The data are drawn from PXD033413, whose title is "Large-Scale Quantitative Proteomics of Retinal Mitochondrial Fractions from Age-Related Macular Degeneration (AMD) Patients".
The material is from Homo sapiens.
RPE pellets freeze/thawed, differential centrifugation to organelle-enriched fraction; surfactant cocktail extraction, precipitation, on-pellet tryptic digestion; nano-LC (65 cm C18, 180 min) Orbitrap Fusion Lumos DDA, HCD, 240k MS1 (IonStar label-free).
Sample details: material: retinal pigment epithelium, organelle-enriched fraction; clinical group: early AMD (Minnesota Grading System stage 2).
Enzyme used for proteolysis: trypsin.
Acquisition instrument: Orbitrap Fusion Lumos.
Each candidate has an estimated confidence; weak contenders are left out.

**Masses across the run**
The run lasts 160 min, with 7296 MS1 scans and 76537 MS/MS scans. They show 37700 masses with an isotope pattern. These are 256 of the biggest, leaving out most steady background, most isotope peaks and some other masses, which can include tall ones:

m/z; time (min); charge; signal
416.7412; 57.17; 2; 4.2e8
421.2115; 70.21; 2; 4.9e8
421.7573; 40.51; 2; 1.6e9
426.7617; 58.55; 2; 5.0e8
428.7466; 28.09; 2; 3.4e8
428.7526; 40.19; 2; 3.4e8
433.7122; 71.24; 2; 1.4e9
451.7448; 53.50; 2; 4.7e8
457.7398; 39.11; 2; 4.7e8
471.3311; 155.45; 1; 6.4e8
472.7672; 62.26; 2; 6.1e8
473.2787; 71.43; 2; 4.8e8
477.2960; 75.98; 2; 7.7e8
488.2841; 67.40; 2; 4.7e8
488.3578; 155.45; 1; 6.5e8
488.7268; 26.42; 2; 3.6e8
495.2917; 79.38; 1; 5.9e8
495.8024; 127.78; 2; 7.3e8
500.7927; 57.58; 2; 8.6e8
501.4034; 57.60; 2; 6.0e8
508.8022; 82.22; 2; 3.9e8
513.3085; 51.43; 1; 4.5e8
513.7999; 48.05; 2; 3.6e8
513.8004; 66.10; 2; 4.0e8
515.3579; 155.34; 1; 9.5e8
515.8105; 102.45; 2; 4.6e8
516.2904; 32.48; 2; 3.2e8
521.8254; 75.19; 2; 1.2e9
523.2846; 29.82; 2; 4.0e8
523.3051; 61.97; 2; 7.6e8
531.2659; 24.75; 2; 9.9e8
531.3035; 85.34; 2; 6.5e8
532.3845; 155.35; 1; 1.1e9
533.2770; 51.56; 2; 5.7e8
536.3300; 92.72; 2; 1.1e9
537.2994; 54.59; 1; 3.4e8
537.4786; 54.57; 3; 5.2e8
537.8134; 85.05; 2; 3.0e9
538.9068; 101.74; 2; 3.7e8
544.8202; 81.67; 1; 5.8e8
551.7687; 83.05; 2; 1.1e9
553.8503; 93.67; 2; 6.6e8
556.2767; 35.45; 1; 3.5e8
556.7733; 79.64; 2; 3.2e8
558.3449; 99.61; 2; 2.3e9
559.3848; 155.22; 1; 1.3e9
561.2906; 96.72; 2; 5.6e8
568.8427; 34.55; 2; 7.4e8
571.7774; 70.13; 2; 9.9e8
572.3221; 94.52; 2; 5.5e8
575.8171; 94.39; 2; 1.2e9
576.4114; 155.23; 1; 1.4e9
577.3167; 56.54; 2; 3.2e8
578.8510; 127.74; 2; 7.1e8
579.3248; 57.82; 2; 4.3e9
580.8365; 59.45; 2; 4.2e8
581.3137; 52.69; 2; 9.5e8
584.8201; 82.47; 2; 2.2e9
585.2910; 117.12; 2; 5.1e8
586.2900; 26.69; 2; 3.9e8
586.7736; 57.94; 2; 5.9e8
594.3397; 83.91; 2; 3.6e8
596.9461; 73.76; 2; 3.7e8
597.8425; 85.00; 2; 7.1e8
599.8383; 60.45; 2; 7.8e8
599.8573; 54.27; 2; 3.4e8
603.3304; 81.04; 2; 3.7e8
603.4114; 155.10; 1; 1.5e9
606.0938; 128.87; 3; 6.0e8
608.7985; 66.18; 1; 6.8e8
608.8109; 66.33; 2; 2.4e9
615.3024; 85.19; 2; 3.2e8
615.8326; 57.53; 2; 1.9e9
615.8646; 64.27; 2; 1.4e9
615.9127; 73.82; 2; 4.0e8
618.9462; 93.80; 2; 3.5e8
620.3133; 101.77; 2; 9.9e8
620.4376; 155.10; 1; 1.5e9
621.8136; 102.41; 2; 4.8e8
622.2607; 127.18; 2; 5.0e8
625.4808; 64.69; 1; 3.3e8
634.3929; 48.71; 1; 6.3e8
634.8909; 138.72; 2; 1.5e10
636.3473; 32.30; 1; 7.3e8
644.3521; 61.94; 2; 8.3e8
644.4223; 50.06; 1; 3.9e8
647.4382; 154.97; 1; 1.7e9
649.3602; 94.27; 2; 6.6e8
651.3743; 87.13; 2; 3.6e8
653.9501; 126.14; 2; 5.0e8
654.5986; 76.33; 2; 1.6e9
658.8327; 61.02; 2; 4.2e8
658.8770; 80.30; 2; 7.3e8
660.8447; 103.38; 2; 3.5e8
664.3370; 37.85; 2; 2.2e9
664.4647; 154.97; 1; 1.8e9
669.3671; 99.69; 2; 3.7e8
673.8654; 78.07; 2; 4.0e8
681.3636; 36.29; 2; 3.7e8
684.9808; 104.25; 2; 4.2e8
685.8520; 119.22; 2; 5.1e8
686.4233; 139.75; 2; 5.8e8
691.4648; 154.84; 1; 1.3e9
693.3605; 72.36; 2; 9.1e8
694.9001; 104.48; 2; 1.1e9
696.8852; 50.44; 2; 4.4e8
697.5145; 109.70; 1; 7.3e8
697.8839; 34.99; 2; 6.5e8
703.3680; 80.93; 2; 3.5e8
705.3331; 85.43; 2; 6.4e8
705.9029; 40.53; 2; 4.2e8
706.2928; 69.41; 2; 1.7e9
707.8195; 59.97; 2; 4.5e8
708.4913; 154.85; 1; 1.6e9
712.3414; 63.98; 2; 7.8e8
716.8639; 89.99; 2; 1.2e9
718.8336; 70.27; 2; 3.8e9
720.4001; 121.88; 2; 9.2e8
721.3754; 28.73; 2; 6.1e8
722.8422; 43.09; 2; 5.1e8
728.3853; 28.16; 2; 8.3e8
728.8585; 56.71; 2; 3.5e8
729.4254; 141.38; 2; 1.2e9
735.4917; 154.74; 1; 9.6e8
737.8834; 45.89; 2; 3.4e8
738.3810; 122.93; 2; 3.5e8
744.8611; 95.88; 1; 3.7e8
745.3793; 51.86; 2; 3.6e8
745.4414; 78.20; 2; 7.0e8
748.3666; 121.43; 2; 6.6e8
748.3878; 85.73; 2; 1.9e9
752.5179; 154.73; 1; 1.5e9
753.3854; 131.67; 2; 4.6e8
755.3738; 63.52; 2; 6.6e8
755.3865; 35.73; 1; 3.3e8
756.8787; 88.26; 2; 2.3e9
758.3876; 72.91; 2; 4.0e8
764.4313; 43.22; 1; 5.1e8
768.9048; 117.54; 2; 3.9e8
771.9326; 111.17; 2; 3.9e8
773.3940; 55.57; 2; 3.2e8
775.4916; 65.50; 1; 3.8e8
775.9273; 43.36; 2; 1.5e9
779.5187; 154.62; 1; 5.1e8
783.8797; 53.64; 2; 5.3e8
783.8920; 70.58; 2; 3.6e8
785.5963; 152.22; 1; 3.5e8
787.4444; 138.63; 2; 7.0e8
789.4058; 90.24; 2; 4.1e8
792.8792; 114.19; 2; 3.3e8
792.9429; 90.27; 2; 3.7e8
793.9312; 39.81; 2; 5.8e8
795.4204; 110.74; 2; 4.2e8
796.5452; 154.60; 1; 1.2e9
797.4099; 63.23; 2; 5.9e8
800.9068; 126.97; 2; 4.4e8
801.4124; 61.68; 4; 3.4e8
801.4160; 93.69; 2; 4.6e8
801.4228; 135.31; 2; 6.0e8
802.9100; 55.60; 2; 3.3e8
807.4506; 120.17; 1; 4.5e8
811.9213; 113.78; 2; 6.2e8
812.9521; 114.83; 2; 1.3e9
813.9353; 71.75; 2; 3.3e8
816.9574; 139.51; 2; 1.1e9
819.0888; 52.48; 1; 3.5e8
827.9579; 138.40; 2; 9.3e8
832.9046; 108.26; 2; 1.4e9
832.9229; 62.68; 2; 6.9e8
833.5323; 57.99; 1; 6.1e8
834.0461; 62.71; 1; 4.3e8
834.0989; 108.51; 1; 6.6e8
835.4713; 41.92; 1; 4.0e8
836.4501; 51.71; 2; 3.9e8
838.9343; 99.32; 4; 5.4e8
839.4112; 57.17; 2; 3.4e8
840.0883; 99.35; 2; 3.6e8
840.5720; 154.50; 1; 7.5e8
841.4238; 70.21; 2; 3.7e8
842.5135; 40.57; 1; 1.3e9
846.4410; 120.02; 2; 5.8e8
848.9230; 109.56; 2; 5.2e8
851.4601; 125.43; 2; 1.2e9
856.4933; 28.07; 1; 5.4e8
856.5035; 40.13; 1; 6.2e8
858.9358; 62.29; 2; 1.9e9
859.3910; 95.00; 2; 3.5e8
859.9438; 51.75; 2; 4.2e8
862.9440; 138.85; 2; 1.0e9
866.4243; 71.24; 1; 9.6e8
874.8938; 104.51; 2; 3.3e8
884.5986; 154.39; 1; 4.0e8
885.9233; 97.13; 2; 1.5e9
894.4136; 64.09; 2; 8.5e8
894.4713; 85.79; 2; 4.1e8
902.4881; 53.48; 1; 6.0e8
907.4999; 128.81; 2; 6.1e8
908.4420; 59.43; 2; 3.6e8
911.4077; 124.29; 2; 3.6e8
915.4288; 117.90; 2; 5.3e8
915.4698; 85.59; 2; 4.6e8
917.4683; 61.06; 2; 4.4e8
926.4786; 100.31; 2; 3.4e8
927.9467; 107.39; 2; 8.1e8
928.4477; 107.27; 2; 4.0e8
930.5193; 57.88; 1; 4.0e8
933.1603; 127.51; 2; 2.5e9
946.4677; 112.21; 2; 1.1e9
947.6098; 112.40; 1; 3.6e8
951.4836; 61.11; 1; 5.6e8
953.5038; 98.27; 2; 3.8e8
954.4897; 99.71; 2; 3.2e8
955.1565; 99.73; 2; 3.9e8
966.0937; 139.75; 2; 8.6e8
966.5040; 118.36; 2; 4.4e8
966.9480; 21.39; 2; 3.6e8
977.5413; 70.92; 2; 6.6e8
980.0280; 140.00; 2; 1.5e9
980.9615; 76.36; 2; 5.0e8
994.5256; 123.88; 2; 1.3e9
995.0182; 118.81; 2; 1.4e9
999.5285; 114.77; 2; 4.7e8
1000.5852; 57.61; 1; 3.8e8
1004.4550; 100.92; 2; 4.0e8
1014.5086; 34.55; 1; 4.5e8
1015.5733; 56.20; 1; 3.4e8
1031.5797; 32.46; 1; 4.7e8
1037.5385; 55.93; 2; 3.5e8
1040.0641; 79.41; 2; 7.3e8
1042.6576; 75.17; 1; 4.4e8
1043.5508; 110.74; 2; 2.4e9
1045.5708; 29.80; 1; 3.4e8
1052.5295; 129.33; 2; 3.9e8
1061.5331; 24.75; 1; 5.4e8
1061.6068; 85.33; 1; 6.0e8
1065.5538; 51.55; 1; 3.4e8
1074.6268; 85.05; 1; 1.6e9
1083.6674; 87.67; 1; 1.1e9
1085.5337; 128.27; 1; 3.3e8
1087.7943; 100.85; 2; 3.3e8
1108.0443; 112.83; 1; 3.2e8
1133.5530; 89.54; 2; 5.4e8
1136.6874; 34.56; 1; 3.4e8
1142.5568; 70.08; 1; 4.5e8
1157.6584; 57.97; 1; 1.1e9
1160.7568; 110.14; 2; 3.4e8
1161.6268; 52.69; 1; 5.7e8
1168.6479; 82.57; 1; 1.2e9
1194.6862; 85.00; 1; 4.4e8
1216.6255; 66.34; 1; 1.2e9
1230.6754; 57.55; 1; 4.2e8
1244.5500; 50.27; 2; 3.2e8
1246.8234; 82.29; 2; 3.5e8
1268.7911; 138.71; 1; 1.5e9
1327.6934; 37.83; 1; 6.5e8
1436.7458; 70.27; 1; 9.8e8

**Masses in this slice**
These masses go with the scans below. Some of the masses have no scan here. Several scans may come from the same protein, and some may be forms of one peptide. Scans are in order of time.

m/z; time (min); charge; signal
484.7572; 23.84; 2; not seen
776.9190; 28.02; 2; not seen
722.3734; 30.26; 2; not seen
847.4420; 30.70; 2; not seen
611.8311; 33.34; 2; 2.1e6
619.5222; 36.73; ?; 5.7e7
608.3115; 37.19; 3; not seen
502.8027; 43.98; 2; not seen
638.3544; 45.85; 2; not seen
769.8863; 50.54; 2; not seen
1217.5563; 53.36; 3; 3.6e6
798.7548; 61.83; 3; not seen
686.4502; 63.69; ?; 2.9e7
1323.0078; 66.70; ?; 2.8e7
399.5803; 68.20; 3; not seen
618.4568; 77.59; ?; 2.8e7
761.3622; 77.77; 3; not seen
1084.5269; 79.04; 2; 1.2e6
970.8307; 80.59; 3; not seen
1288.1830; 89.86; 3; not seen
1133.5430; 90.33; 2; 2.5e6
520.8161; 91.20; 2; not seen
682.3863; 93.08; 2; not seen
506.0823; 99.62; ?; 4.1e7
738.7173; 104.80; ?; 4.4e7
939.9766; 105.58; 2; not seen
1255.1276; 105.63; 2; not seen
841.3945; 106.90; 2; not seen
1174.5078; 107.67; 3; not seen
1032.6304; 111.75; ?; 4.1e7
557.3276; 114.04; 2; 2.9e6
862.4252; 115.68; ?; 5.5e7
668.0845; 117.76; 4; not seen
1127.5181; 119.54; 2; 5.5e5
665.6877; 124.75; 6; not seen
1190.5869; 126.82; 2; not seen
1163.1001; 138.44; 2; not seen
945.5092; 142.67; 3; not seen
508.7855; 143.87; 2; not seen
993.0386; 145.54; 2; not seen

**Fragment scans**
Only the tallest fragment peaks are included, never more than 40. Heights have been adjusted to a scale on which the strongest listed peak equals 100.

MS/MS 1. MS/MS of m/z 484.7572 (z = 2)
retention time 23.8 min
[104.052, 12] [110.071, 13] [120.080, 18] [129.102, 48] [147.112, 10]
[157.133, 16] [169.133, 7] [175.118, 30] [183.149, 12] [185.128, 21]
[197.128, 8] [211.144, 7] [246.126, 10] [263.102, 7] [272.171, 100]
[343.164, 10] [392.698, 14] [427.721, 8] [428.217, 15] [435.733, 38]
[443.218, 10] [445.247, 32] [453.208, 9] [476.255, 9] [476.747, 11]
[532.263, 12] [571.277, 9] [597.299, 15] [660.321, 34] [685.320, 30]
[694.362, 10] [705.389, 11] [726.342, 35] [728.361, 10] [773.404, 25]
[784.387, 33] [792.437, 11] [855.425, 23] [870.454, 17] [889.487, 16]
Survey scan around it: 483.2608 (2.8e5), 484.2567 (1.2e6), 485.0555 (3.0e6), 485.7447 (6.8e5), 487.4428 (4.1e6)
Peptide: IAVNQHMR
Conf.: 99%
Could also be: none
Protein: UDP-glucose:glycoprotein glucosyltransferase 2 (UGGT2, Q9NYU1)
Annotated peaks:
175.118	y(1)
443.218	y(3)
571.277	y(4)
685.320	y(5)
343.164	y(5)^2
784.387	y(6)
392.698	y(6)^2
855.425	y(7)
428.217	y(7)^2
185.128	b(2)
157.133	a(2)
104.052	M immonium
110.071	H immonium

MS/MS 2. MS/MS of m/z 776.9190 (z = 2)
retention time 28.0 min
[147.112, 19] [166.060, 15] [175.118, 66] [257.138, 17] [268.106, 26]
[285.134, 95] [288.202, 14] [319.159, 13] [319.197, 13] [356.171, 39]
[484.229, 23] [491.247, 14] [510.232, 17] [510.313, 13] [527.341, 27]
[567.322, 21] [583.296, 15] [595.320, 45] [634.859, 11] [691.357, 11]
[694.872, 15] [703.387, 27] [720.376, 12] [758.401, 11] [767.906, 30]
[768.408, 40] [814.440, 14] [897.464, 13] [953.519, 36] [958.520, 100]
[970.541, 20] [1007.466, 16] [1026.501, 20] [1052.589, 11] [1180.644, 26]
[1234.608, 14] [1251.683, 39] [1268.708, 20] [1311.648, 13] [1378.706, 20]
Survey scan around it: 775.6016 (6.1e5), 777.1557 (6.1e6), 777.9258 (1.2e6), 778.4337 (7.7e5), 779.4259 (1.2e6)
Peptide: FHAQVSQVEPVRR
Conf.: 99%
Could also be: none
Protein: Protein-cysteine N-palmitoyltransferase HHAT-like protein (HHATL, Q9HCP6)
Annotated peaks:
175.118	y(1)
527.341	y(4)
970.541	y(8)
1268.708	y(11)
634.859	y(11)^2
703.387	y(12)^2
285.134	b(2)
356.171	b(3)
484.229	b(4)
583.296	b(5)
897.464	b(8)
1026.501	b(9)
1378.706	b(12)
510.313	y(4)-17
953.519	y(8)-17
1052.589	y(9)-17
1180.644	y(10)-17
1251.683	y(11)-17
694.872	y(12)-17^2
257.138	a(2)
767.906	parent-18^2
768.408	parent-17^2

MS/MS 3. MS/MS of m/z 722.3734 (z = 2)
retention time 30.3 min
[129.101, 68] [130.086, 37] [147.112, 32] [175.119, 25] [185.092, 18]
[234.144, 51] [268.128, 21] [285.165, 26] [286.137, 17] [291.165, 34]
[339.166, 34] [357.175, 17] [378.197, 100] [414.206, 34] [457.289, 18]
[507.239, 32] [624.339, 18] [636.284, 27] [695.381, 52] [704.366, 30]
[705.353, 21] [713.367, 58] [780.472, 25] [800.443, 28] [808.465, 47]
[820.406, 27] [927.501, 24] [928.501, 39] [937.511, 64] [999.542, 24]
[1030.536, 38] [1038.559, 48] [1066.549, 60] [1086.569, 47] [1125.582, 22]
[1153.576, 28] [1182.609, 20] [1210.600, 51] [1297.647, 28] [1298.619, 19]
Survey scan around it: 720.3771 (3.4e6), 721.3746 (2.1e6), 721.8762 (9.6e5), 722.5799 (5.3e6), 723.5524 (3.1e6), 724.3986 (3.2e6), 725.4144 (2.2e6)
Peptide: AGREPLALEESGSK
Conf.: 99%
Could also be: none
Protein: Isoform 3 of Active breakpoint cluster region-related protein (ABR, Q12979-3)
Annotated peaks:
147.112	y(1)
234.144	y(2)
291.165	y(3)
378.197	y(4)
507.239	y(5)
636.284	y(6)
820.406	y(8)
1030.536	y(10)
285.165	b(3)
414.206	b(4)
624.339	b(6)
695.381	b(7)
808.465	b(8)
937.511	b(9)
1066.549	b(10)
1153.576	b(11)
1210.600	b(12)
1297.647	b(13)
129.101	y(1)-18
130.086	y(1)-17
780.472	a(8)
1038.559	a(10)
1125.582	a(11)
1182.609	a(12)
713.367	parent-18^2

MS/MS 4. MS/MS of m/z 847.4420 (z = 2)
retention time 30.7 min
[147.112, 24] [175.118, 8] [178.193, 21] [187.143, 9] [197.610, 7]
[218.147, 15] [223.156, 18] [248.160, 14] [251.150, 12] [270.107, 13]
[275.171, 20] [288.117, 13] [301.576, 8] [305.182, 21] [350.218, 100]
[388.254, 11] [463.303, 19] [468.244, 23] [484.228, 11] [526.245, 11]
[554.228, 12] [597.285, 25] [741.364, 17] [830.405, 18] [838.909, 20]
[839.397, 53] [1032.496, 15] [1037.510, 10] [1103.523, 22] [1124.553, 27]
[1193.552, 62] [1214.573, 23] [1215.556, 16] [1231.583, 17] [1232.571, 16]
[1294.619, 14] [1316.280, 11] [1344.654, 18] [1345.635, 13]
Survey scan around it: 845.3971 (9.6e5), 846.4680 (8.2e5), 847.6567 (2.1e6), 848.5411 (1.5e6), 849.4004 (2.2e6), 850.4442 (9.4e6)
Peptide: IVHIQAGQC(cam)GNQIGAK
Conf.: 50%
Could also be: IVHLQAGQC(cam)GNQIGAK (confidence 50%)
I/L variants: identical fragment masses.
Protein: Tubulin beta-4B chain (TUBB4B, P68371) (or a close relative)
Annotated peaks (top candidate):
147.112	y(1)
218.147	y(2)
275.171	y(3)
388.254	y(4)
1032.496	y(10)
1103.523	y(11)
1231.583	y(12)
1344.654	y(13)
741.364	y(14)^2
350.218	b(3)
463.303	b(4)

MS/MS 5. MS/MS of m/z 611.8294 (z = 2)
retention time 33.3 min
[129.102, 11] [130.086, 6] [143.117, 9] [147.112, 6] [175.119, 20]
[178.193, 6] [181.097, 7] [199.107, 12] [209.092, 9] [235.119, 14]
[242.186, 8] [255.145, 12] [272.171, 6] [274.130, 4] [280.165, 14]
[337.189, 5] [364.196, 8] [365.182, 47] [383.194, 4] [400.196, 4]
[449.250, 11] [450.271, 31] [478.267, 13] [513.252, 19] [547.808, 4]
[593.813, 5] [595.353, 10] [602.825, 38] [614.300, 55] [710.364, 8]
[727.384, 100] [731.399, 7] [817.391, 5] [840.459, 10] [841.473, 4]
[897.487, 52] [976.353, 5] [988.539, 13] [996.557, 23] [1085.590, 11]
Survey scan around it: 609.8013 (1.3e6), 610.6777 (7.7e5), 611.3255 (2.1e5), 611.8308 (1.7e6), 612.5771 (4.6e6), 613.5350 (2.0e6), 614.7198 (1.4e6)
Peptide: EPVGILTSNHR
Conf.: 99%
Could also be: none
Protein: Carnitine O-acetyltransferase (CRAT, P43155)
Annotated peaks:
175.119	y(1)
513.252	y(4)
614.300	y(5)
727.384	y(6)
364.196	y(6)^2
897.487	y(8)
449.250	y(8)^2
996.557	y(9)
383.194	b(4)
710.364	y(6)-17
209.092	b(2)-18
365.182	b(4)-18
478.267	b(5)-18
199.107	a(2)
602.825	parent-18^2

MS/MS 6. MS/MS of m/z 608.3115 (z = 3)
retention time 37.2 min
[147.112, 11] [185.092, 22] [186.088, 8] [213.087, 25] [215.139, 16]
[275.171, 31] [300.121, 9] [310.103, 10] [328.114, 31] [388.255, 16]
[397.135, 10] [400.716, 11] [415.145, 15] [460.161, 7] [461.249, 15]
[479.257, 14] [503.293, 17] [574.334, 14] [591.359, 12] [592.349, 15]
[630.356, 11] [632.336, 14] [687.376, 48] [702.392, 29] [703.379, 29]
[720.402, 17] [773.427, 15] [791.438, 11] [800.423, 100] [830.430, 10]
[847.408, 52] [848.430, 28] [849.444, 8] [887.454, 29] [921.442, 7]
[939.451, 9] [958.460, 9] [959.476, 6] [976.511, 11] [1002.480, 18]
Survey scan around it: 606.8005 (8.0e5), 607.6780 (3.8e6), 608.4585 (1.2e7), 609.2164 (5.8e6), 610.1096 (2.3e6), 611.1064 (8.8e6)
Peptide: EIVHIQAGQC(cam)GNQIGAK
Conf.: 50%
Could also be: EIVHLQAGQC(cam)GNQIGAK (confidence 50%)
I/L variants: identical fragment masses.
Protein: Tubulin beta-4B chain (TUBB4B, P68371) (or a close relative)
Annotated peaks (top candidate):
147.112	y(1)
275.171	y(3)
388.255	y(4)
630.356	y(6)
687.376	y(7)
847.408	y(8)
479.257	b(4)
592.349	b(5)
720.402	b(6)
791.438	b(7)
976.511	b(9)
461.249	b(4)-18
574.334	b(5)-18
702.392	b(6)-18
703.379	b(6)-17
773.427	b(7)-18
215.139	a(2)
186.088	int(GQ)
460.161	int(QC(cam)GN)

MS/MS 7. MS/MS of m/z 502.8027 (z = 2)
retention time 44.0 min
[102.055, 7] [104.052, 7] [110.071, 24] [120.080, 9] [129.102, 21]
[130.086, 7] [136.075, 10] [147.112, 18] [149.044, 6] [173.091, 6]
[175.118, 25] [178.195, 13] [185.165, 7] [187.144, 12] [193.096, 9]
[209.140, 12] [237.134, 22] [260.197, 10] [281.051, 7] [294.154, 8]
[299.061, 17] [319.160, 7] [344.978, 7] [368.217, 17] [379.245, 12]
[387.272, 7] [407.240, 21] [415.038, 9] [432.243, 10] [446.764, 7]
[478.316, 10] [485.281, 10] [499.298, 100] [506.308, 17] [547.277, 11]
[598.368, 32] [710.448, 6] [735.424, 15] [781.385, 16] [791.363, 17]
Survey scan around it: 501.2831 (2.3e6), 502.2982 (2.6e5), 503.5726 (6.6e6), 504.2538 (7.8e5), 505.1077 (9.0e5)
Peptide: IGVHVPLGGR
Conf.: 80%
Could also be: other (confidence 20%)
Protein: Sodium-driven chloride bicarbonate exchanger (SLC4A10, Q6U841), if the peptide is right
Annotated peaks:
175.118	y(1)
499.298	y(5)
598.368	y(6)
735.424	y(7)
368.217	y(7)^2
407.240	b(4)
506.308	b(5)
379.245	a(4)
478.316	a(5)
209.140	int(VH-28)
237.134	int(VH)
294.154	int(GVH)
110.071	H immonium

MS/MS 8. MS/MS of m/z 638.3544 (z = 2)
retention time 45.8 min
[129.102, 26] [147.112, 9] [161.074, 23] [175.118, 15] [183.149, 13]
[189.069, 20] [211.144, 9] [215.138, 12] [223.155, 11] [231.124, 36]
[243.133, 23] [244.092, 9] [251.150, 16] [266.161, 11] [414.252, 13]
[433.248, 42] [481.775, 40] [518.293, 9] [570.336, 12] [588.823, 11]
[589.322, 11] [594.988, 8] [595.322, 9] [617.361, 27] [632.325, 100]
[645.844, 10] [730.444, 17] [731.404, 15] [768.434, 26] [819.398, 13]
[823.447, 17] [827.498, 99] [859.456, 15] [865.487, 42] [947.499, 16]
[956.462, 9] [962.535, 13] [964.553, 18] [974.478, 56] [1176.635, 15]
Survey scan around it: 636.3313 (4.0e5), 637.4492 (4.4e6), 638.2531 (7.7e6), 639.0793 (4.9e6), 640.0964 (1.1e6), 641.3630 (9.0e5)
Peptide: LEAPPPTPGQLR
Conf.: 99%
Could also be: none
Protein: Transmembrane protein 65 (TMEM65, Q6PI78)
Annotated peaks:
175.118	y(1)
570.336	y(5)
768.434	y(7)
865.487	y(8)
433.248	y(8)^2
962.535	y(9)
481.775	y(9)^2
243.133	b(2)
215.138	a(2)
Further peaks fit a co-eluting peptide: KHLEINPDHPIVETLR (3+, m/z 637.68): b(2) 266.161, y(4) 518.293, y(5) 617.361, y(6) 730.444, y(7) 827.498, b(8) 947.499, y(8) 964.553, y(10) 1176.635

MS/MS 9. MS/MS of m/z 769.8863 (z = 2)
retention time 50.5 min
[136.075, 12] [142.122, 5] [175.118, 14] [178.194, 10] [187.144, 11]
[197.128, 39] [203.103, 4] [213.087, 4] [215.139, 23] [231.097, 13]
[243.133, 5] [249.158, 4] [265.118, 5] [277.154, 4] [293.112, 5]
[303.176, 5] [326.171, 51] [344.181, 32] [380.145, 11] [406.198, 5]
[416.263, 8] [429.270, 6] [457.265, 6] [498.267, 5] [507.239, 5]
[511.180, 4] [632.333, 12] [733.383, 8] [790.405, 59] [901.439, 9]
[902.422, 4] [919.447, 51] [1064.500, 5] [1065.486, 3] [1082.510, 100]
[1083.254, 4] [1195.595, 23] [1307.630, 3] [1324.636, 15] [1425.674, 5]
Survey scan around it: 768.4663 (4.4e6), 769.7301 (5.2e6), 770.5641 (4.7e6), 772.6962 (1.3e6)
Peptide: ITEIYEGTSEIQR
Conf.: 99%
Could also be: none
Protein: Short-chain specific acyl-CoA dehydrogenase, mitochondrial (ACADS, P16219)
Annotated peaks:
175.118	y(1)
303.176	y(2)
416.263	y(3)
632.333	y(5)
733.383	y(6)
790.405	y(7)
919.447	y(8)
1082.510	y(9)
1195.595	y(10)
1324.636	y(11)
1425.674	y(12)
215.139	b(2)
344.181	b(3)
457.265	b(4)
901.439	y(8)-18
902.422	y(8)-17
1064.500	y(9)-18
1065.486	y(9)-17
197.128	b(2)-18
326.171	b(3)-18
187.144	a(2)
429.270	a(4)
203.103	int(TE-28)
213.087	int(TE-18)
231.097	int(TE)
243.133	int(EI)
249.158	int(IY-28)
265.118	int(YE-28)
277.154	int(IY)
293.112	int(YE)
406.198	int(EIY)
136.075	Y immonium

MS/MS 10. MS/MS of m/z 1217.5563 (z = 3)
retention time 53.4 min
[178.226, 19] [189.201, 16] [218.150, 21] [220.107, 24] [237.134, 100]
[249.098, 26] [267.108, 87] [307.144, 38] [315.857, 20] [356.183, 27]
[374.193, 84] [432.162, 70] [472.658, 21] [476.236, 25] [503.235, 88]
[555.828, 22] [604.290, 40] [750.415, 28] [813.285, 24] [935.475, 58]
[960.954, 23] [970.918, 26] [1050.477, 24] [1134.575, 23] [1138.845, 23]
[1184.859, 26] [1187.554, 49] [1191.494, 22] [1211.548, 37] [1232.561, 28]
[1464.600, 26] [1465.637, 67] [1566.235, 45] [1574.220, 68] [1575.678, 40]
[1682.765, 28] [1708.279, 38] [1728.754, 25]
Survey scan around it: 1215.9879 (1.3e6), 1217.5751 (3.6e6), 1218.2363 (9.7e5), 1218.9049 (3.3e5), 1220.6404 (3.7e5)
Peptide: unidentified

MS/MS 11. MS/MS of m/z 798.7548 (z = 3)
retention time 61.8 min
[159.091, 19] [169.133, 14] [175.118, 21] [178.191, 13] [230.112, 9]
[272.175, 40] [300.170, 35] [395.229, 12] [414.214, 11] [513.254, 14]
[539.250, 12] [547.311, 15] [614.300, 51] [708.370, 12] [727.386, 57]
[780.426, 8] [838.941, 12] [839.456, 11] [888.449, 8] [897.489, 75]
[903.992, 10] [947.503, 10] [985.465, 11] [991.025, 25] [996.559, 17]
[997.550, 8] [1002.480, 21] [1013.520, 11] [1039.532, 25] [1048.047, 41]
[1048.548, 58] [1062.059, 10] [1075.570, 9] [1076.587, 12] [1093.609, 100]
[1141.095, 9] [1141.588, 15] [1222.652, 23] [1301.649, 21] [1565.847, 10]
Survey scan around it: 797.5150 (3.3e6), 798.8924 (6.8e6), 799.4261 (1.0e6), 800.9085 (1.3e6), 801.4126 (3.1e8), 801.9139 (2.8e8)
Relative to scan 5, the neutral mass is about 1171.60 Da heavier. Recurring here: that scan's y(1), y(4), y(5), y(6), y(8) and y(9).
Peptide: IWNSSLQTNKEPVGILTSNHR
Conf.: 99%
Could also be: none
Protein: Carnitine O-acetyltransferase (CRAT, P43155)
Annotated peaks:
175.118	y(1)
513.254	y(4)
614.300	y(5)
727.386	y(6)
897.489	y(8)
996.559	y(9)
1093.609	y(10)
547.311	y(10)^2
1222.652	y(11)
1565.847	y(14)
903.992	y(16)^2
947.503	y(17)^2
991.025	y(18)^2
1048.047	y(19)^2
1141.095	y(20)^2
300.170	b(2)
414.214	b(3)
1301.649	b(11)
1076.587	y(10)-17
838.941	y(15)-17^2
1039.532	y(19)-17^2
272.175	a(2)
230.112	int(QT)
159.091	W immonium
1048.548	y(19)^2 M+1
1141.588	y(20)^2 M+1

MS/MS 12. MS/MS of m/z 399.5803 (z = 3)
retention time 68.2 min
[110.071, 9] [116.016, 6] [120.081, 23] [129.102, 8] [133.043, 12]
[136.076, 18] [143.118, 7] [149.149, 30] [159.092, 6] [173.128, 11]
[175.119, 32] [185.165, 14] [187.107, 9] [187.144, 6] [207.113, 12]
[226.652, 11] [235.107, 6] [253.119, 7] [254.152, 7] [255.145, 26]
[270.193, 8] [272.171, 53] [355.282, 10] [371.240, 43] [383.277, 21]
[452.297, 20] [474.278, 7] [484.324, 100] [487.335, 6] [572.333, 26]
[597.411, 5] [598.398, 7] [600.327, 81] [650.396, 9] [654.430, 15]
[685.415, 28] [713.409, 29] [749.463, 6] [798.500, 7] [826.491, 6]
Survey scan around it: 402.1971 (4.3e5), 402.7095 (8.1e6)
Peptide: RLLC(cam)GLLVPR
Conf.: 99%
Could also be: none
Protein: Membrane frizzled-related protein (MFRP, Q9BY79)
Annotated peaks:
175.119	y(1)
272.171	y(2)
371.240	y(3)
484.324	y(4)
597.411	y(5)
654.430	y(6)
270.193	b(2)
383.277	b(3)
600.327	b(5)
713.409	b(6)
826.491	b(7)
255.145	y(2)-17
355.282	a(3)
572.333	a(5)
685.415	a(6)
798.500	a(7)
133.043	C(cam) immonium

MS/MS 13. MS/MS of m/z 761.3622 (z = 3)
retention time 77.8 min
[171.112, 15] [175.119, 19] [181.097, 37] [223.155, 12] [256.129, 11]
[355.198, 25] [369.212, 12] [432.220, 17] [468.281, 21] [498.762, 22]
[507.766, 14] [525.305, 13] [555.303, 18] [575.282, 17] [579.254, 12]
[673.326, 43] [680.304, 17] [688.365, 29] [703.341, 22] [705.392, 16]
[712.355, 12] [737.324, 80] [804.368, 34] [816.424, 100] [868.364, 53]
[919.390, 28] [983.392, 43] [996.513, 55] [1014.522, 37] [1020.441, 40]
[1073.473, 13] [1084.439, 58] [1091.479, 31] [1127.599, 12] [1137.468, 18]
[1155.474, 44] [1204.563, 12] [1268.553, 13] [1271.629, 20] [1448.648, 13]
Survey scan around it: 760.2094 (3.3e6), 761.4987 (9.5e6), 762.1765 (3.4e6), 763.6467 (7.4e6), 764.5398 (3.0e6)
Peptide: IPSAVGYQPTLATDMGTM(ox)QER
Conf.: 98%
Could also be: none
Protein: ATP synthase F(1) complex subunit beta, mitochondrial (ATP5F1B, P06576)
Annotated peaks:
175.119	y(1)
432.220	y(3)
579.254	y(4)
680.304	y(5)
737.324	y(6)
868.364	y(7)
983.392	y(8)
1084.439	y(9)
1155.474	y(10)
1268.553	y(11)
369.212	b(4)
468.281	b(5)
525.305	b(6)
688.365	b(7)
816.424	b(8)
1014.522	b(10)
1127.599	b(11)
673.326	y(6)-64
804.368	y(7)-64
919.390	y(8)-64
1020.441	y(9)-64
1091.479	y(10)-64
1137.468	y(10)-18
1204.563	y(11)-64
1448.648	y(13)-18
996.513	b(10)-18
171.112	int(AV)
256.129	int(PSA)
355.198	int(PSAV)
575.282	int(PSAVGY)

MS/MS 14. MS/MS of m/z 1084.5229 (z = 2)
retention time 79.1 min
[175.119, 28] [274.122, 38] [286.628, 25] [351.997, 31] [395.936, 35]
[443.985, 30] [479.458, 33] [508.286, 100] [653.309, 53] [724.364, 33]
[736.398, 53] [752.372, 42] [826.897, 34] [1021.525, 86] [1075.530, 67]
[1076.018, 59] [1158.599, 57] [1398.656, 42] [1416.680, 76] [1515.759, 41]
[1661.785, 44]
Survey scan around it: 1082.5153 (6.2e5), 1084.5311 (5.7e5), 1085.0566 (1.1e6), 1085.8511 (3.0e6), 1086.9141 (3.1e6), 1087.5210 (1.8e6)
Peptide: LC(cam)IEHVEEHGLDIDGIYR
Conf.: 99%
Could also be: none
Protein: Rho GTPase-activating protein 12 (ARHGAP12, Q8IWW6)
Annotated peaks:
175.119	y(1)
508.286	y(4)
736.398	y(6)
1021.525	y(9)
1158.599	y(10)
1416.680	y(12)
1515.759	y(13)
826.897	y(14)^2
274.122	b(2)
653.309	b(5)
752.372	b(6)
1398.656	y(12)-18
1075.530	parent-18^2
1076.018	parent-17^2

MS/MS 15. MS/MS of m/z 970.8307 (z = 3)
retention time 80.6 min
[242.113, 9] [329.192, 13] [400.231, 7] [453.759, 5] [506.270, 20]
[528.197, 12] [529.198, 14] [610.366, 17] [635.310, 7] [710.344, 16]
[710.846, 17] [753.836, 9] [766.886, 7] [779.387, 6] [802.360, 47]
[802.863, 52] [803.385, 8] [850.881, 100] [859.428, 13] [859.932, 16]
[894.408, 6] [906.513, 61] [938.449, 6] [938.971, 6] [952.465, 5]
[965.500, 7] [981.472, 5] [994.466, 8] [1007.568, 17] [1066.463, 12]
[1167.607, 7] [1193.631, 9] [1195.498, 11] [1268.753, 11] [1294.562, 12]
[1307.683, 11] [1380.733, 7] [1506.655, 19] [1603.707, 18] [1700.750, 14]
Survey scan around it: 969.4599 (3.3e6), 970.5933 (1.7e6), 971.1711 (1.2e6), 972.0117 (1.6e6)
Peptide: LEQEVSRPIDHDLANWTPAQPLAPGR
Conf.: 90%
Could also be: none
Protein: Breast cancer anti-estrogen resistance protein 1 (BCAR1, P56945)
Annotated peaks:
329.192	y(3)
400.231	y(4)
610.366	y(6)
906.513	y(9)
453.759	y(9)^2
1007.568	y(10)
1193.631	y(11)
1307.683	y(12)
1167.607	b(10)
710.344	b(12)^2
766.886	b(13)^2
859.428	b(15)^2
952.465	b(16)^2
994.466	b(17)-17^2
710.846	b(12)^2 M+1
859.932	b(15)^2 M+1

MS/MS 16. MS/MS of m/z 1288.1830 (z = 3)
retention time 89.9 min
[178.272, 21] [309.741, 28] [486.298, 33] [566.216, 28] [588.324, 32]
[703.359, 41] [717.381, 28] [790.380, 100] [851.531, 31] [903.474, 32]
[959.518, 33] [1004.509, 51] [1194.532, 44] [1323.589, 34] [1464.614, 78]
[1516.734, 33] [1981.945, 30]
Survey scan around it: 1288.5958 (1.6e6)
Peptide: TVAQQHDEDGIEEEDDDDDEIDDDDTISDWNLR
Conf.: 90%
Could also be: none
Protein: Transportin-1 (TNPO1, Q92973)
Annotated peaks:
588.324	y(4)
703.359	y(5)
790.380	y(6)
903.474	y(7)
1004.509	y(8)
1464.614	y(12)
1194.532	b(11)
1323.589	b(12)

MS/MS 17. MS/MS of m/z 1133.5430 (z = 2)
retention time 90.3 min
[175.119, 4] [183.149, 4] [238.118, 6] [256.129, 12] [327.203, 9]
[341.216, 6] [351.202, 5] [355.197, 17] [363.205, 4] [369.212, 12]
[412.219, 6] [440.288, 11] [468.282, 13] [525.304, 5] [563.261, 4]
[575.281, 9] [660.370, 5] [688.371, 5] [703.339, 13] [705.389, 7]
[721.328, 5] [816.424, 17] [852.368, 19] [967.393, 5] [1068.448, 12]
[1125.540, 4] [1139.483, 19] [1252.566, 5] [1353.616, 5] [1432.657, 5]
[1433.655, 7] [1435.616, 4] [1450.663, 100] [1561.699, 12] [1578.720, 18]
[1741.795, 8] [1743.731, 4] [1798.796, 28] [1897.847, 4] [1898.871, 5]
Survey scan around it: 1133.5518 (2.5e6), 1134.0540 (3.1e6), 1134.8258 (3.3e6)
Relative to scan 13, the neutral mass is about 15.99 Da lighter. Recurring here: scan 13's b(4), b(5), b(6), b(7), b(8) and y(1). Shifted by that mass: that scan's y(4) to 563.261, y(6) to 721.328, y(7) to 852.368, y(8) to 967.393, y(9) to 1068.448.
Peptide: IPSAVGYQPTLATDMGTMQER
Conf.: 99%
Could also be: none
Protein: ATP synthase F(1) complex subunit beta, mitochondrial (ATP5F1B, P06576)
Annotated peaks:
175.119	y(1)
563.261	y(4)
721.328	y(6)
852.368	y(7)
967.393	y(8)
1068.448	y(9)
1139.483	y(10)
1252.566	y(11)
1353.616	y(12)
1450.663	y(13)
1578.720	y(14)
1741.795	y(15)
1798.796	y(16)
369.212	b(4)
468.282	b(5)
525.304	b(6)
688.371	b(7)
816.424	b(8)
1432.657	y(13)-18
1433.655	y(13)-17
1561.699	y(14)-17
351.202	b(4)-18
183.149	a(2)
341.216	a(4)
440.288	a(5)
660.370	a(7)
238.118	int(PSA-18)
256.129	int(PSA)
355.197	int(PSAV)
412.219	int(PSAVG)
575.281	int(PSAVGY)

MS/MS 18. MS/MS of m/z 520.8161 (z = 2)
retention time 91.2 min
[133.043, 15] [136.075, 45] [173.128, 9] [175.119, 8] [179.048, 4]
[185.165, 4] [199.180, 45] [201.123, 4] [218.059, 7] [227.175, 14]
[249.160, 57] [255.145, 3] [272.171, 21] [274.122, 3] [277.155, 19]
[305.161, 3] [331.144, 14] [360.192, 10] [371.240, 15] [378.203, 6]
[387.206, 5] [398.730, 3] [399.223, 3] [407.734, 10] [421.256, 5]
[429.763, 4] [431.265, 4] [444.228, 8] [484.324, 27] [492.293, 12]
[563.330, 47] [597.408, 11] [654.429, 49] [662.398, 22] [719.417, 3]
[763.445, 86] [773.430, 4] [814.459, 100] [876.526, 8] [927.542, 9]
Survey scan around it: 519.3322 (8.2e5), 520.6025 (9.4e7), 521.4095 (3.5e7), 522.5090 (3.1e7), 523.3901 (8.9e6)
Relative to scan 12, this peptide measures about 156.10 Da lighter. The peaks in common include that scan's y(1), y(2), y(3), y(4), y(5) and y(6). Moved by the same mass: that scan's b(3) to 227.175 (b(2) here), b(5) to 444.228 (b(4) here).
Peptide: LLC(cam)GLLVPR
Conf.: 99%
Could also be: none
Protein: Membrane frizzled-related protein (MFRP, Q9BY79)
Annotated peaks:
175.119	y(1)
272.171	y(2)
371.240	y(3)
484.324	y(4)
597.408	y(5)
654.429	y(6)
814.459	y(7)
407.734	y(7)^2
927.542	y(8)
227.175	b(2)
387.206	b(3)
444.228	b(4)
255.145	y(2)-17
399.223	y(7)-17^2
199.180	a(2)
218.059	int(C(cam)G)
274.122	int(LC(cam))
331.144	int(LC(cam)G)
133.043	C(cam) immonium

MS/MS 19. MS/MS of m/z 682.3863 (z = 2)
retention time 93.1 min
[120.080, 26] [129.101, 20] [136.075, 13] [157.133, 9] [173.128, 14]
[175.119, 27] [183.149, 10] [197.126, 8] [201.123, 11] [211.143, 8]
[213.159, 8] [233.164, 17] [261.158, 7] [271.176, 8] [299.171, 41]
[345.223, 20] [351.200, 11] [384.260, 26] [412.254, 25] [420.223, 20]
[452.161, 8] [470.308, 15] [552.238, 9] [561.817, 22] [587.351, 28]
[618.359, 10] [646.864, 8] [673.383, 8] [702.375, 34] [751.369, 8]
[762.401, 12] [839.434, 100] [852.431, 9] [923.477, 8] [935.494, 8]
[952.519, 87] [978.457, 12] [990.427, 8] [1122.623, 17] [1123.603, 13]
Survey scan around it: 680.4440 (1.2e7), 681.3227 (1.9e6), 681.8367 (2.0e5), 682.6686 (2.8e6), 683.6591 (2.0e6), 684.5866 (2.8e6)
Peptide: AGLGILHDIEGIR
Conf.: 99%
Could also be: none
Protein: tRNA N6-adenosine threonylcarbamoyltransferase, mitochondrial (OSGEPL1, Q9H4B0)
Annotated peaks:
175.119	y(1)
345.223	y(3)
587.351	y(5)
702.375	y(6)
839.434	y(7)
420.223	y(7)^2
952.519	y(8)
1122.623	y(10)
561.817	y(10)^2
618.359	y(11)^2
646.864	y(12)^2
299.171	b(4)
412.254	b(5)
271.176	y(2)-17
935.494	y(8)-17
384.260	a(5)
673.383	parent-18^2

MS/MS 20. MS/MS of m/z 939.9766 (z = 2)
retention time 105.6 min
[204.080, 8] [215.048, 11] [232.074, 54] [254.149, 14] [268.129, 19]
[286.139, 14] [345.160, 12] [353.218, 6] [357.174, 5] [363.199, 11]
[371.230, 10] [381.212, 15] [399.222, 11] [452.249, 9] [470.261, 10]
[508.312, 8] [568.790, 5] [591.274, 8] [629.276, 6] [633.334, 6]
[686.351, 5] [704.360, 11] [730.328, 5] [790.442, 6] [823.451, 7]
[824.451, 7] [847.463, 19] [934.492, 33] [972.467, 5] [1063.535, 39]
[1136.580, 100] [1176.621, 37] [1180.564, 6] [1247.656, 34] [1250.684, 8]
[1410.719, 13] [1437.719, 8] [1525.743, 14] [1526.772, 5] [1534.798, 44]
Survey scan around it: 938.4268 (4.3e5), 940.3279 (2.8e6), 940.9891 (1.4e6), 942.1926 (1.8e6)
Peptide: AC(cam)IPSTIPTDSEVTFLK
Conf.: 90%
Could also be: none
Protein: Myotubularin-related protein 13 (SBF2, Q86WG5)
Annotated peaks:
508.312	y(4)
823.451	y(7)
1136.580	y(10)
568.790	y(10)^2
1437.719	y(13)
1534.798	y(14)
824.451	y(15)^2
232.074	b(2)
345.160	b(3)
204.080	a(2)
268.129	int(PST-18)
286.139	int(PST)
399.222	int(IPST)
629.276	int(PTDSEV)

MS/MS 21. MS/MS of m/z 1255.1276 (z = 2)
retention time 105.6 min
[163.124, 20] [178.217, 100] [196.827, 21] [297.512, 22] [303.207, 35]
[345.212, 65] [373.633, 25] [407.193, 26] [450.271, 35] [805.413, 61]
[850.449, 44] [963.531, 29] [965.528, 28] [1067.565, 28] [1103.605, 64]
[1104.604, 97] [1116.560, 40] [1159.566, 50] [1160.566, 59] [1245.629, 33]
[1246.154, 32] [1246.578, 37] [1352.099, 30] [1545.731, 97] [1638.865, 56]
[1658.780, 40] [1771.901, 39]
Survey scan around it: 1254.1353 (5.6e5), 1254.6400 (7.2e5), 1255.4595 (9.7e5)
Peptide: KYMNSLLIGELSPEQPSFEPTK as its M+1 isotope
Conf.: 85%
Could also be: other (confidence 15%)
Protein: Acyl-CoA (8-3)-desaturase (FADS1, O60427)
Annotated peaks:
345.212	y(3)
805.413	y(7)
1159.566	y(10)
1246.578	y(11)
1545.731	y(14)
1771.901	y(16)
850.449	b(7)
963.531	b(8)
1245.629	parent-18^2
1160.566	y(10) M+1

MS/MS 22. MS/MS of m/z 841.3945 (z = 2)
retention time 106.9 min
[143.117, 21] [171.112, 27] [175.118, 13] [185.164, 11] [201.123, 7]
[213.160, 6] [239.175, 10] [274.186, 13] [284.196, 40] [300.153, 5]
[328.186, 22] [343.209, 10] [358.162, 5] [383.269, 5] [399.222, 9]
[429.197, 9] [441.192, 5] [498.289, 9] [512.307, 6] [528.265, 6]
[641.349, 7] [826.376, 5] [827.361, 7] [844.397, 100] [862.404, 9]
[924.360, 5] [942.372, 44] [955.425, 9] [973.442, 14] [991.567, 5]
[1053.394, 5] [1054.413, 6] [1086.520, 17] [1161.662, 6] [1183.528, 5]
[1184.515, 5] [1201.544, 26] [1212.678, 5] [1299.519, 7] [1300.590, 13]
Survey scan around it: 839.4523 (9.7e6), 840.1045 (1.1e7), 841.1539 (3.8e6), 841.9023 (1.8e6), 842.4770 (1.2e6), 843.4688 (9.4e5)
Peptide: AVLVDLEPGTMDS(ph)VR
Conf.: 98%
Could also be: none
Protein: Tubulin beta-4B chain (TUBB4B, P68371) (or a close relative)
Annotated peaks:
175.118	y(1)
274.186	y(2)
441.192	y(3)
942.372	y(8)
1184.515	y(10)
1299.519	y(11)
171.112	b(2)
284.196	b(3)
383.269	b(4)
498.289	b(5)
343.209	y(3)-98
844.397	y(8)-98
924.360	y(8)-18
973.442	y(9)-98
1053.394	y(9)-18
1086.520	y(10)-98
1201.544	y(11)-98
143.117	a(2)
185.164	int(VL-28)
213.160	int(VL)
328.186	int(LVD)
358.162	int(DLE)

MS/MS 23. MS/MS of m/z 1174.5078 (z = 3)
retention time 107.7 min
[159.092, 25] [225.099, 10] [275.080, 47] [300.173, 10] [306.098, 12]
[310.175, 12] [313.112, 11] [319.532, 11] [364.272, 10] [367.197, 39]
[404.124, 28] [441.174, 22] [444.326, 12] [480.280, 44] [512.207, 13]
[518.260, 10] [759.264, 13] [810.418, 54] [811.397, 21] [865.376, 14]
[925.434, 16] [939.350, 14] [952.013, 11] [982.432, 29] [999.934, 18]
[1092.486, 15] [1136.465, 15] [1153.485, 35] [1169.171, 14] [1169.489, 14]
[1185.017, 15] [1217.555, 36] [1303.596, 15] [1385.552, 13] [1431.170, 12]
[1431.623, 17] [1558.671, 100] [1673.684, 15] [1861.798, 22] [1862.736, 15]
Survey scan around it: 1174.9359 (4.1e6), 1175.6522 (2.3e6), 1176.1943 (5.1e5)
Peptide: NC(cam)EEKDYTIWLAHSTDPEDYEDGC(cam)ILGYK
Conf.: 99%
Could also be: none
Protein: Sortilin (SORT1, Q99523)
Annotated peaks:
310.175	y(2)
367.197	y(3)
480.280	y(4)
810.418	y(7)
925.434	y(8)
1217.555	y(10)
1558.671	y(13)
1673.684	y(14)
1861.798	y(16)
999.934	y(17)^2
1185.017	y(20)^2
275.080	b(2)
404.124	b(3)
939.350	b(7)
1153.485	b(9)
982.432	b(16)^2
759.264	b(6)-17
1136.465	b(9)-17
865.376	b(14)-18^2
225.099	int(HS)
300.173	int(IW)
441.174	int(HSTD)
159.092	W immonium

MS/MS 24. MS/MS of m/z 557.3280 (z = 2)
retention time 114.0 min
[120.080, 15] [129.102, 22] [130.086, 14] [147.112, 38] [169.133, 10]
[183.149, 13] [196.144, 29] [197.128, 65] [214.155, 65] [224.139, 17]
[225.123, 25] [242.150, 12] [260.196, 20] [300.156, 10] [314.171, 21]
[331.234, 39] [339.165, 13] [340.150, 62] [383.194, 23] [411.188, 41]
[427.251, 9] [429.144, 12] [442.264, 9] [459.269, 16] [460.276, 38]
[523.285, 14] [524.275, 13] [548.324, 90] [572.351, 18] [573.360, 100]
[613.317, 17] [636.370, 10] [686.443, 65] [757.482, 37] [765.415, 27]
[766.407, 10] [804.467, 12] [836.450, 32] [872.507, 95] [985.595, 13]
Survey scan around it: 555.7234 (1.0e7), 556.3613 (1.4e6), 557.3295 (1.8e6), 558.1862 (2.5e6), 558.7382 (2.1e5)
Peptide: QLDALLEALK
Conf.: 99%
Could also be: none
Protein: Laminin subunit beta-2 (LAMB2, P55268)
Annotated peaks:
147.112	y(1)
260.196	y(2)
331.234	y(3)
460.276	y(4)
573.360	y(5)
686.443	y(6)
757.482	y(7)
872.507	y(8)
985.595	y(9)
242.150	b(2)
129.102	y(1)-18
130.086	y(1)-17
442.264	y(4)-18
224.139	b(2)-18
225.123	b(2)-17
339.165	b(3)-18
340.150	b(3)-17
411.188	b(4)-17
523.285	b(5)-18
524.275	b(5)-17
636.370	b(6)-18
765.415	b(7)-18
836.450	b(8)-18
214.155	a(2)
548.324	parent-18^2
300.156	int(LDA)
314.171	int(LEA)
427.251	int(ALLE)

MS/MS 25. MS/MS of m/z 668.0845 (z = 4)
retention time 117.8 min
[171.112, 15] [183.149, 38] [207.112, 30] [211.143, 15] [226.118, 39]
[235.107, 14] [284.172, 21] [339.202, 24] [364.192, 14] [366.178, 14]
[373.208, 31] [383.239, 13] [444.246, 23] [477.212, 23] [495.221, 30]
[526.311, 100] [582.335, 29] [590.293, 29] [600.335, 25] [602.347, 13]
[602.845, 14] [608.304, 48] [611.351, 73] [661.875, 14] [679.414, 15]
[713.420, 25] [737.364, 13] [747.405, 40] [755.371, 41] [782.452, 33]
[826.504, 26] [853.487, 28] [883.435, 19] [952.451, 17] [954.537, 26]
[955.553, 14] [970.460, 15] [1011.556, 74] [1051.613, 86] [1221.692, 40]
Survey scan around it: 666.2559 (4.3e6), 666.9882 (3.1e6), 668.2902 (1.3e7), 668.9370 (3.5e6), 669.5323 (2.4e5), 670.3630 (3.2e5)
Peptide: EIHDLFQSFDDTPLGTASLAQVHK
Conf.: 99%
Could also be: none
Protein: AarF domain-containing protein kinase 1 (ADCK1, Q86TW2)
Annotated peaks:
284.172	y(2)
383.239	y(3)
582.335	y(5)
782.452	y(7)
853.487	y(8)
954.537	y(9)
1011.556	y(10)
1221.692	y(12)
611.351	y(12)^2
661.875	y(13)^2
495.221	b(4)
608.304	b(5)
755.371	b(6)
883.435	b(7)
970.460	b(8)
602.347	y(12)-18^2
477.212	b(4)-18
590.293	b(5)-18
737.364	b(6)-18
952.451	b(8)-18
183.149	int(PL-28)
207.112	int(SF-28)
211.143	int(PL)
235.107	int(SF)
366.178	int(IHD)
602.845	y(12)-18^2 M+1
Further peaks fit a co-eluting peptide: GLIPQLIGVAPEK (2+, m/z 667.90): b(2) 171.112, y(3) 373.208, y(4) 444.246, y(6) 600.335, y(7) 713.420, y(8) 826.504, y(10) 1051.613

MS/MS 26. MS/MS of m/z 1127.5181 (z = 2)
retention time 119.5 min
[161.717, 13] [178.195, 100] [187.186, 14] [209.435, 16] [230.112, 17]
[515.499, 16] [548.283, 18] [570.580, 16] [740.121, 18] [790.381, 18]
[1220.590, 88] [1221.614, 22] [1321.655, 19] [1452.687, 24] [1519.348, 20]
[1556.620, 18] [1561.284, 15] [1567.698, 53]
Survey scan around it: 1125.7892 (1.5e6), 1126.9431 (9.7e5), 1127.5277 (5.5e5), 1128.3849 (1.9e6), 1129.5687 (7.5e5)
Peptide: TQEGSAIDMTPIEADFSWQK
Conf.: 90%
Could also be: none
Protein: DENN domain-containing protein 4C (DENND4C, Q5VZ89)
Annotated peaks:
548.283	y(4)
1220.590	y(10)
1321.655	y(11)
1452.687	y(12)
1567.698	y(13)
230.112	b(2)

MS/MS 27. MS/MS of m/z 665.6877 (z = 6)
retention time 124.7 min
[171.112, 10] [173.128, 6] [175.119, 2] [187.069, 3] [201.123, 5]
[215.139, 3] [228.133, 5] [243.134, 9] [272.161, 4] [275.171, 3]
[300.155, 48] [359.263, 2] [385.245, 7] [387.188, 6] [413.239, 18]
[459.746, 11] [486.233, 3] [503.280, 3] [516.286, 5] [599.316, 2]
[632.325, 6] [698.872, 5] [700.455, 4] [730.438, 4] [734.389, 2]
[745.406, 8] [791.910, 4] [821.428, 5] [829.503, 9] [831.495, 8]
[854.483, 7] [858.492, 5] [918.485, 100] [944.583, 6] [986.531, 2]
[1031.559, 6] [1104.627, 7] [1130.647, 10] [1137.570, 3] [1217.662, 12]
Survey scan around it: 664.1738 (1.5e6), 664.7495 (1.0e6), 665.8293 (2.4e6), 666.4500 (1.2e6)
Peptide: unassigned

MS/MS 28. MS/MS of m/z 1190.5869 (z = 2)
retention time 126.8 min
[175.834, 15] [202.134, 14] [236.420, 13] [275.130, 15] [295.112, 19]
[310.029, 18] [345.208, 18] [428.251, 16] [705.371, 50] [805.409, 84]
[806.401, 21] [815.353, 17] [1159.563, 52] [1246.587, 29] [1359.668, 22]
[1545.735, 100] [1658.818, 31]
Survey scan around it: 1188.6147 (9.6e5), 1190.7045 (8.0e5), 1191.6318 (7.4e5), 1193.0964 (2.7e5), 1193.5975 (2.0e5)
Peptide: YMNSLLIGELSPEQPSFEPTK
Conf.: 90%
Could also be: none
Protein: Acyl-CoA (8-3)-desaturase (FADS1, O60427)
Annotated peaks:
345.208	y(3)
805.409	y(7)
1159.563	y(10)
1246.587	y(11)
1359.668	y(12)
1545.735	y(14)
1658.818	y(15)
295.112	b(2)
428.251	int(NSLL)

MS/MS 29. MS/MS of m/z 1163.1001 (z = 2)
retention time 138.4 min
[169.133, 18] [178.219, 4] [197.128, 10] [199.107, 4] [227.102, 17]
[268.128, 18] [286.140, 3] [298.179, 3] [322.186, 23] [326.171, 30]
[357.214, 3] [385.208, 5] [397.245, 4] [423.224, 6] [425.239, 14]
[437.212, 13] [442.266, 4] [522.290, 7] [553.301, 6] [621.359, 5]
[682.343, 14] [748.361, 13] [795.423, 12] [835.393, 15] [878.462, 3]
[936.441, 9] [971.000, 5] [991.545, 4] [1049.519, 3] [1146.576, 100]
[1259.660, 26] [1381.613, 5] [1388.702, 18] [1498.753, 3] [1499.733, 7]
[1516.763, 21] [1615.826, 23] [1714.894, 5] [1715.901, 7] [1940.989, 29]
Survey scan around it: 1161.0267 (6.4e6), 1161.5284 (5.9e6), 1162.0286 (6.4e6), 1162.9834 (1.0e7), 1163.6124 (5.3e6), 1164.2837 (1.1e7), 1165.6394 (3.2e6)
Peptide: STPVPEVVQELPLTSPVDDFR
Conf.: 99%
Could also be: none
Protein: Occludin (OCLN, Q16625)
Annotated peaks:
322.186	y(2)
437.212	y(3)
748.361	y(6)
835.393	y(7)
936.441	y(8)
1049.519	y(9)
1146.576	y(10)
1259.660	y(11)
1388.702	y(12)
1516.763	y(13)
1615.826	y(14)
1714.894	y(15)
1940.989	y(17)
971.000	y(17)^2
286.140	b(3)
385.208	b(4)
1498.753	y(13)-18
1499.733	y(13)-17
268.128	b(3)-18
357.214	a(4)
169.133	int(PV-28)
197.128	int(PV)
199.107	int(TP)
227.102	int(PE)
326.171	int(VPE)
423.224	int(PVPE)
425.239	int(VPEV)
522.290	int(PVPEV)
553.301	int(PEVVQ)
621.359	int(PVPEVV)
682.343	int(PEVVQE)
1715.901	y(15) M+1

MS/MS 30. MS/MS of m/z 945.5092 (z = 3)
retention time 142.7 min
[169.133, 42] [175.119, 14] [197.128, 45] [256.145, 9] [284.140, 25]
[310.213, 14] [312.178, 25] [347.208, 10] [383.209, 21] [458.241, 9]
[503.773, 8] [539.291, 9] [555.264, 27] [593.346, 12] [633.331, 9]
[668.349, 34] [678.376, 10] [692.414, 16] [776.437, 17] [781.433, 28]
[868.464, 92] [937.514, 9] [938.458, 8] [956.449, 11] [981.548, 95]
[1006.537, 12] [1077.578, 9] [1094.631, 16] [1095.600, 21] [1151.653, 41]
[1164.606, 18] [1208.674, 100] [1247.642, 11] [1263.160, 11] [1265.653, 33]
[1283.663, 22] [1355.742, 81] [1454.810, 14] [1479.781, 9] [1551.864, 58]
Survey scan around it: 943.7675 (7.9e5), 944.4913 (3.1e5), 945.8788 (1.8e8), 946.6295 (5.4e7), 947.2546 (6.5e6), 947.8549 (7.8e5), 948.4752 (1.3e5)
Peptide: VPIPWVSGTSASTPVFGGILSLINEHR
Conf.: 95%
Could also be: PVIPWVSGTSASTPVFGGILSLINEHR (confidence 5%)
The order of two neighbouring residues is in doubt.
Protein: Tripeptidyl-peptidase 1 (TPP1, O14773)
Annotated peaks (top candidate):
175.119	y(1)
312.178	y(2)
555.264	y(4)
668.349	y(5)
781.433	y(6)
868.464	y(7)
981.548	y(8)
1094.631	y(9)
1151.653	y(10)
1208.674	y(11)
1355.742	y(12)
678.376	y(12)^2
1454.810	y(13)
1551.864	y(14)
776.437	y(14)^2
1263.160	y(24)^2
197.128	b(2)
310.213	b(3)
593.346	b(5)
692.414	b(6)
937.514	b(9)
1283.663	b(13)
1479.781	b(15)
1006.537	b(10)-18
1077.578	b(11)-18
1164.606	b(12)-18
1265.653	b(13)-18
169.133	a(2)
256.145	int(PW-28)
284.140	int(PW)
383.209	int(PWV)
458.241	int(PVFGG)

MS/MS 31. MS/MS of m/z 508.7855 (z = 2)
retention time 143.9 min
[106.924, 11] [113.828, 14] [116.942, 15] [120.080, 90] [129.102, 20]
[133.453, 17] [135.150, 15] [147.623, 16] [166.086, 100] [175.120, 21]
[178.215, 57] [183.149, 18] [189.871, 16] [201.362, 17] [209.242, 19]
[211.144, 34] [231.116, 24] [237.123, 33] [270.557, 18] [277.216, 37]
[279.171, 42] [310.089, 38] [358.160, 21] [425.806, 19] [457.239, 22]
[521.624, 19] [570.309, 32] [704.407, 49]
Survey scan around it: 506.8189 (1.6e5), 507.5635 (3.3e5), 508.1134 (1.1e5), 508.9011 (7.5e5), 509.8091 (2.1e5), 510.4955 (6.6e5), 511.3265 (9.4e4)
Peptide: none found

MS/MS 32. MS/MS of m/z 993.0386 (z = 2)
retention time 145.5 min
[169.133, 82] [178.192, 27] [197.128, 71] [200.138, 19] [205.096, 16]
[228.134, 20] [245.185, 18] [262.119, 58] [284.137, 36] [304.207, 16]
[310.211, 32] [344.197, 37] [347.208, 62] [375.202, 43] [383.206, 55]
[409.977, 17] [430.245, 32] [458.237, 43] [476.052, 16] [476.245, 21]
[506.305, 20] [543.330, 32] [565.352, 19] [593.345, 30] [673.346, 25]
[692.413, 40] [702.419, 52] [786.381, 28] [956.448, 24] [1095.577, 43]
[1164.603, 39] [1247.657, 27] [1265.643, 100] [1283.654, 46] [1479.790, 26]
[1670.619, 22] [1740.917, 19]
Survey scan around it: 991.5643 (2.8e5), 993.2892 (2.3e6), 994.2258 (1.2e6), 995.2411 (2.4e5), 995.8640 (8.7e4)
Against scan 30, the neutral mass is about 849.44 Da lighter. The peaks in common include that scan's b(2), b(3), b(5), b(6), b(13) and b(15). Shifted by that mass: scan 30's y(9) to 245.185 (y(2) here), y(12) to 506.305 (y(5) here), y(14) to 702.419 (y(7) here).
Peptide: VPIPWVSGTSASTPVFGGIL
Conf.: 90%
Could also be: none
Protein: Tripeptidyl-peptidase 1 (TPP1, O14773)
Annotated peaks:
245.185	y(2)
506.305	y(5)
702.419	y(7)
197.128	b(2)
310.211	b(3)
593.345	b(5)
692.413	b(6)
1095.577	b(11)
1283.654	b(13)
1479.790	b(15)
1740.917	b(18)
1164.603	b(12)-18
1265.643	b(13)-18
169.133	a(2)
565.352	a(5)
205.096	int(FG)
228.134	int(GGI)
262.119	int(FGG)
284.137	int(PW)
344.197	int(PVF)
375.202	int(FGGI)
383.206	int(PWV)
458.237	int(PVFGG)

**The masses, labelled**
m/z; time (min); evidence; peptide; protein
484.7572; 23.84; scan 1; IAVNQHMR; UGGT2
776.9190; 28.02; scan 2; FHAQVSQVEPVRR; HHATL
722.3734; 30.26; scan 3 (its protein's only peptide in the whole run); AGREPLALEESGSK; ABR (rests on one peptide)
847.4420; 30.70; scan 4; IVHIQAGQC(cam)GNQIGAK (I or L uncertain); TUBB4B (or a close relative)
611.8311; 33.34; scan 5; EPVGILTSNHR; CRAT
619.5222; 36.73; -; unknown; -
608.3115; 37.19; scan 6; EIVHIQAGQC(cam)GNQIGAK (I or L uncertain); TUBB4B (or a close relative)
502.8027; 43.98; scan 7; IGVHVPLGGR (uncertain); SLC4A10, if the peptide is right
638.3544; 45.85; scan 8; LEAPPPTPGQLR; TMEM65
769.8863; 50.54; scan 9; ITEIYEGTSEIQR; ACADS
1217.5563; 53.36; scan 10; unknown; -
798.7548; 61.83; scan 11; IWNSSLQTNKEPVGILTSNHR; CRAT
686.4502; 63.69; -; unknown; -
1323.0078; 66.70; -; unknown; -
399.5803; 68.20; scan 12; RLLC(cam)GLLVPR; MFRP
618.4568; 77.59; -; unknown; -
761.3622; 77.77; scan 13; IPSAVGYQPTLATDMGTM(ox)QER; ATP5F1B
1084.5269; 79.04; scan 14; LC(cam)IEHVEEHGLDIDGIYR; ARHGAP12
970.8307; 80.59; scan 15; LEQEVSRPIDHDLANWTPAQPLAPGR; BCAR1
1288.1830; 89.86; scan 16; TVAQQHDEDGIEEEDDDDDEIDDDDTISDWNLR; TNPO1
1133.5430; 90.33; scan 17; IPSAVGYQPTLATDMGTMQER; ATP5F1B
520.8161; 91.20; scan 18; LLC(cam)GLLVPR; MFRP
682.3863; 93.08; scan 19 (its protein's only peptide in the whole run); AGLGILHDIEGIR; OSGEPL1 (rests on one peptide)
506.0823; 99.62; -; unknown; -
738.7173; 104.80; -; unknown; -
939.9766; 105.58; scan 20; AC(cam)IPSTIPTDSEVTFLK; SBF2
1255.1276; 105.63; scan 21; KYMNSLLIGELSPEQPSFEPTK as its M+1 isotope; FADS1
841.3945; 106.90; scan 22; AVLVDLEPGTMDS(ph)VR; TUBB4B (or a close relative)
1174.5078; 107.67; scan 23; NC(cam)EEKDYTIWLAHSTDPEDYEDGC(cam)ILGYK; SORT1
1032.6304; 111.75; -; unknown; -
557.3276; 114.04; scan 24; QLDALLEALK; LAMB2
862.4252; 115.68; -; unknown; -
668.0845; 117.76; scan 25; EIHDLFQSFDDTPLGTASLAQVHK; ADCK1
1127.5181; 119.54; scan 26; TQEGSAIDMTPIEADFSWQK; DENND4C
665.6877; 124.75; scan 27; unknown; -
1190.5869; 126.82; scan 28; YMNSLLIGELSPEQPSFEPTK; FADS1
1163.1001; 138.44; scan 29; STPVPEVVQELPLTSPVDDFR; OCLN
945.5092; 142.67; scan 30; VPIPWVSGTSASTPVFGGILSLINEHR; TPP1
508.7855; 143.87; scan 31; unknown; -
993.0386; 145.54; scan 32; VPIPWVSGTSASTPVFGGIL; TPP1

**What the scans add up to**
- Scans 4, 6 and 22: 3 peptides of Tubulin beta-4B chain (TUBB4B, P68371). These scans cover residues 3-19 and 63-77 of its 445 residues. Each could also come from a close relative.
- Scans 5 and 11: 2 peptides of Carnitine O-acetyltransferase (CRAT, P43155). These scans cover residues 236-256 of its 626 residues.
- Scans 12 and 18: 2 peptides of Membrane frizzled-related protein (MFRP, Q9BY79). These scans cover residues 518-527 of its 579 residues.
- Scans 21 and 28: 2 peptides of Acyl-CoA (8-3)-desaturase (FADS1, O60427). These scans cover residues 83-104 of its 444 residues.
- Scans 30 and 32: 2 peptides of Tripeptidyl-peptidase 1 (TPP1, O14773). These scans cover residues 466-492 of its 563 residues.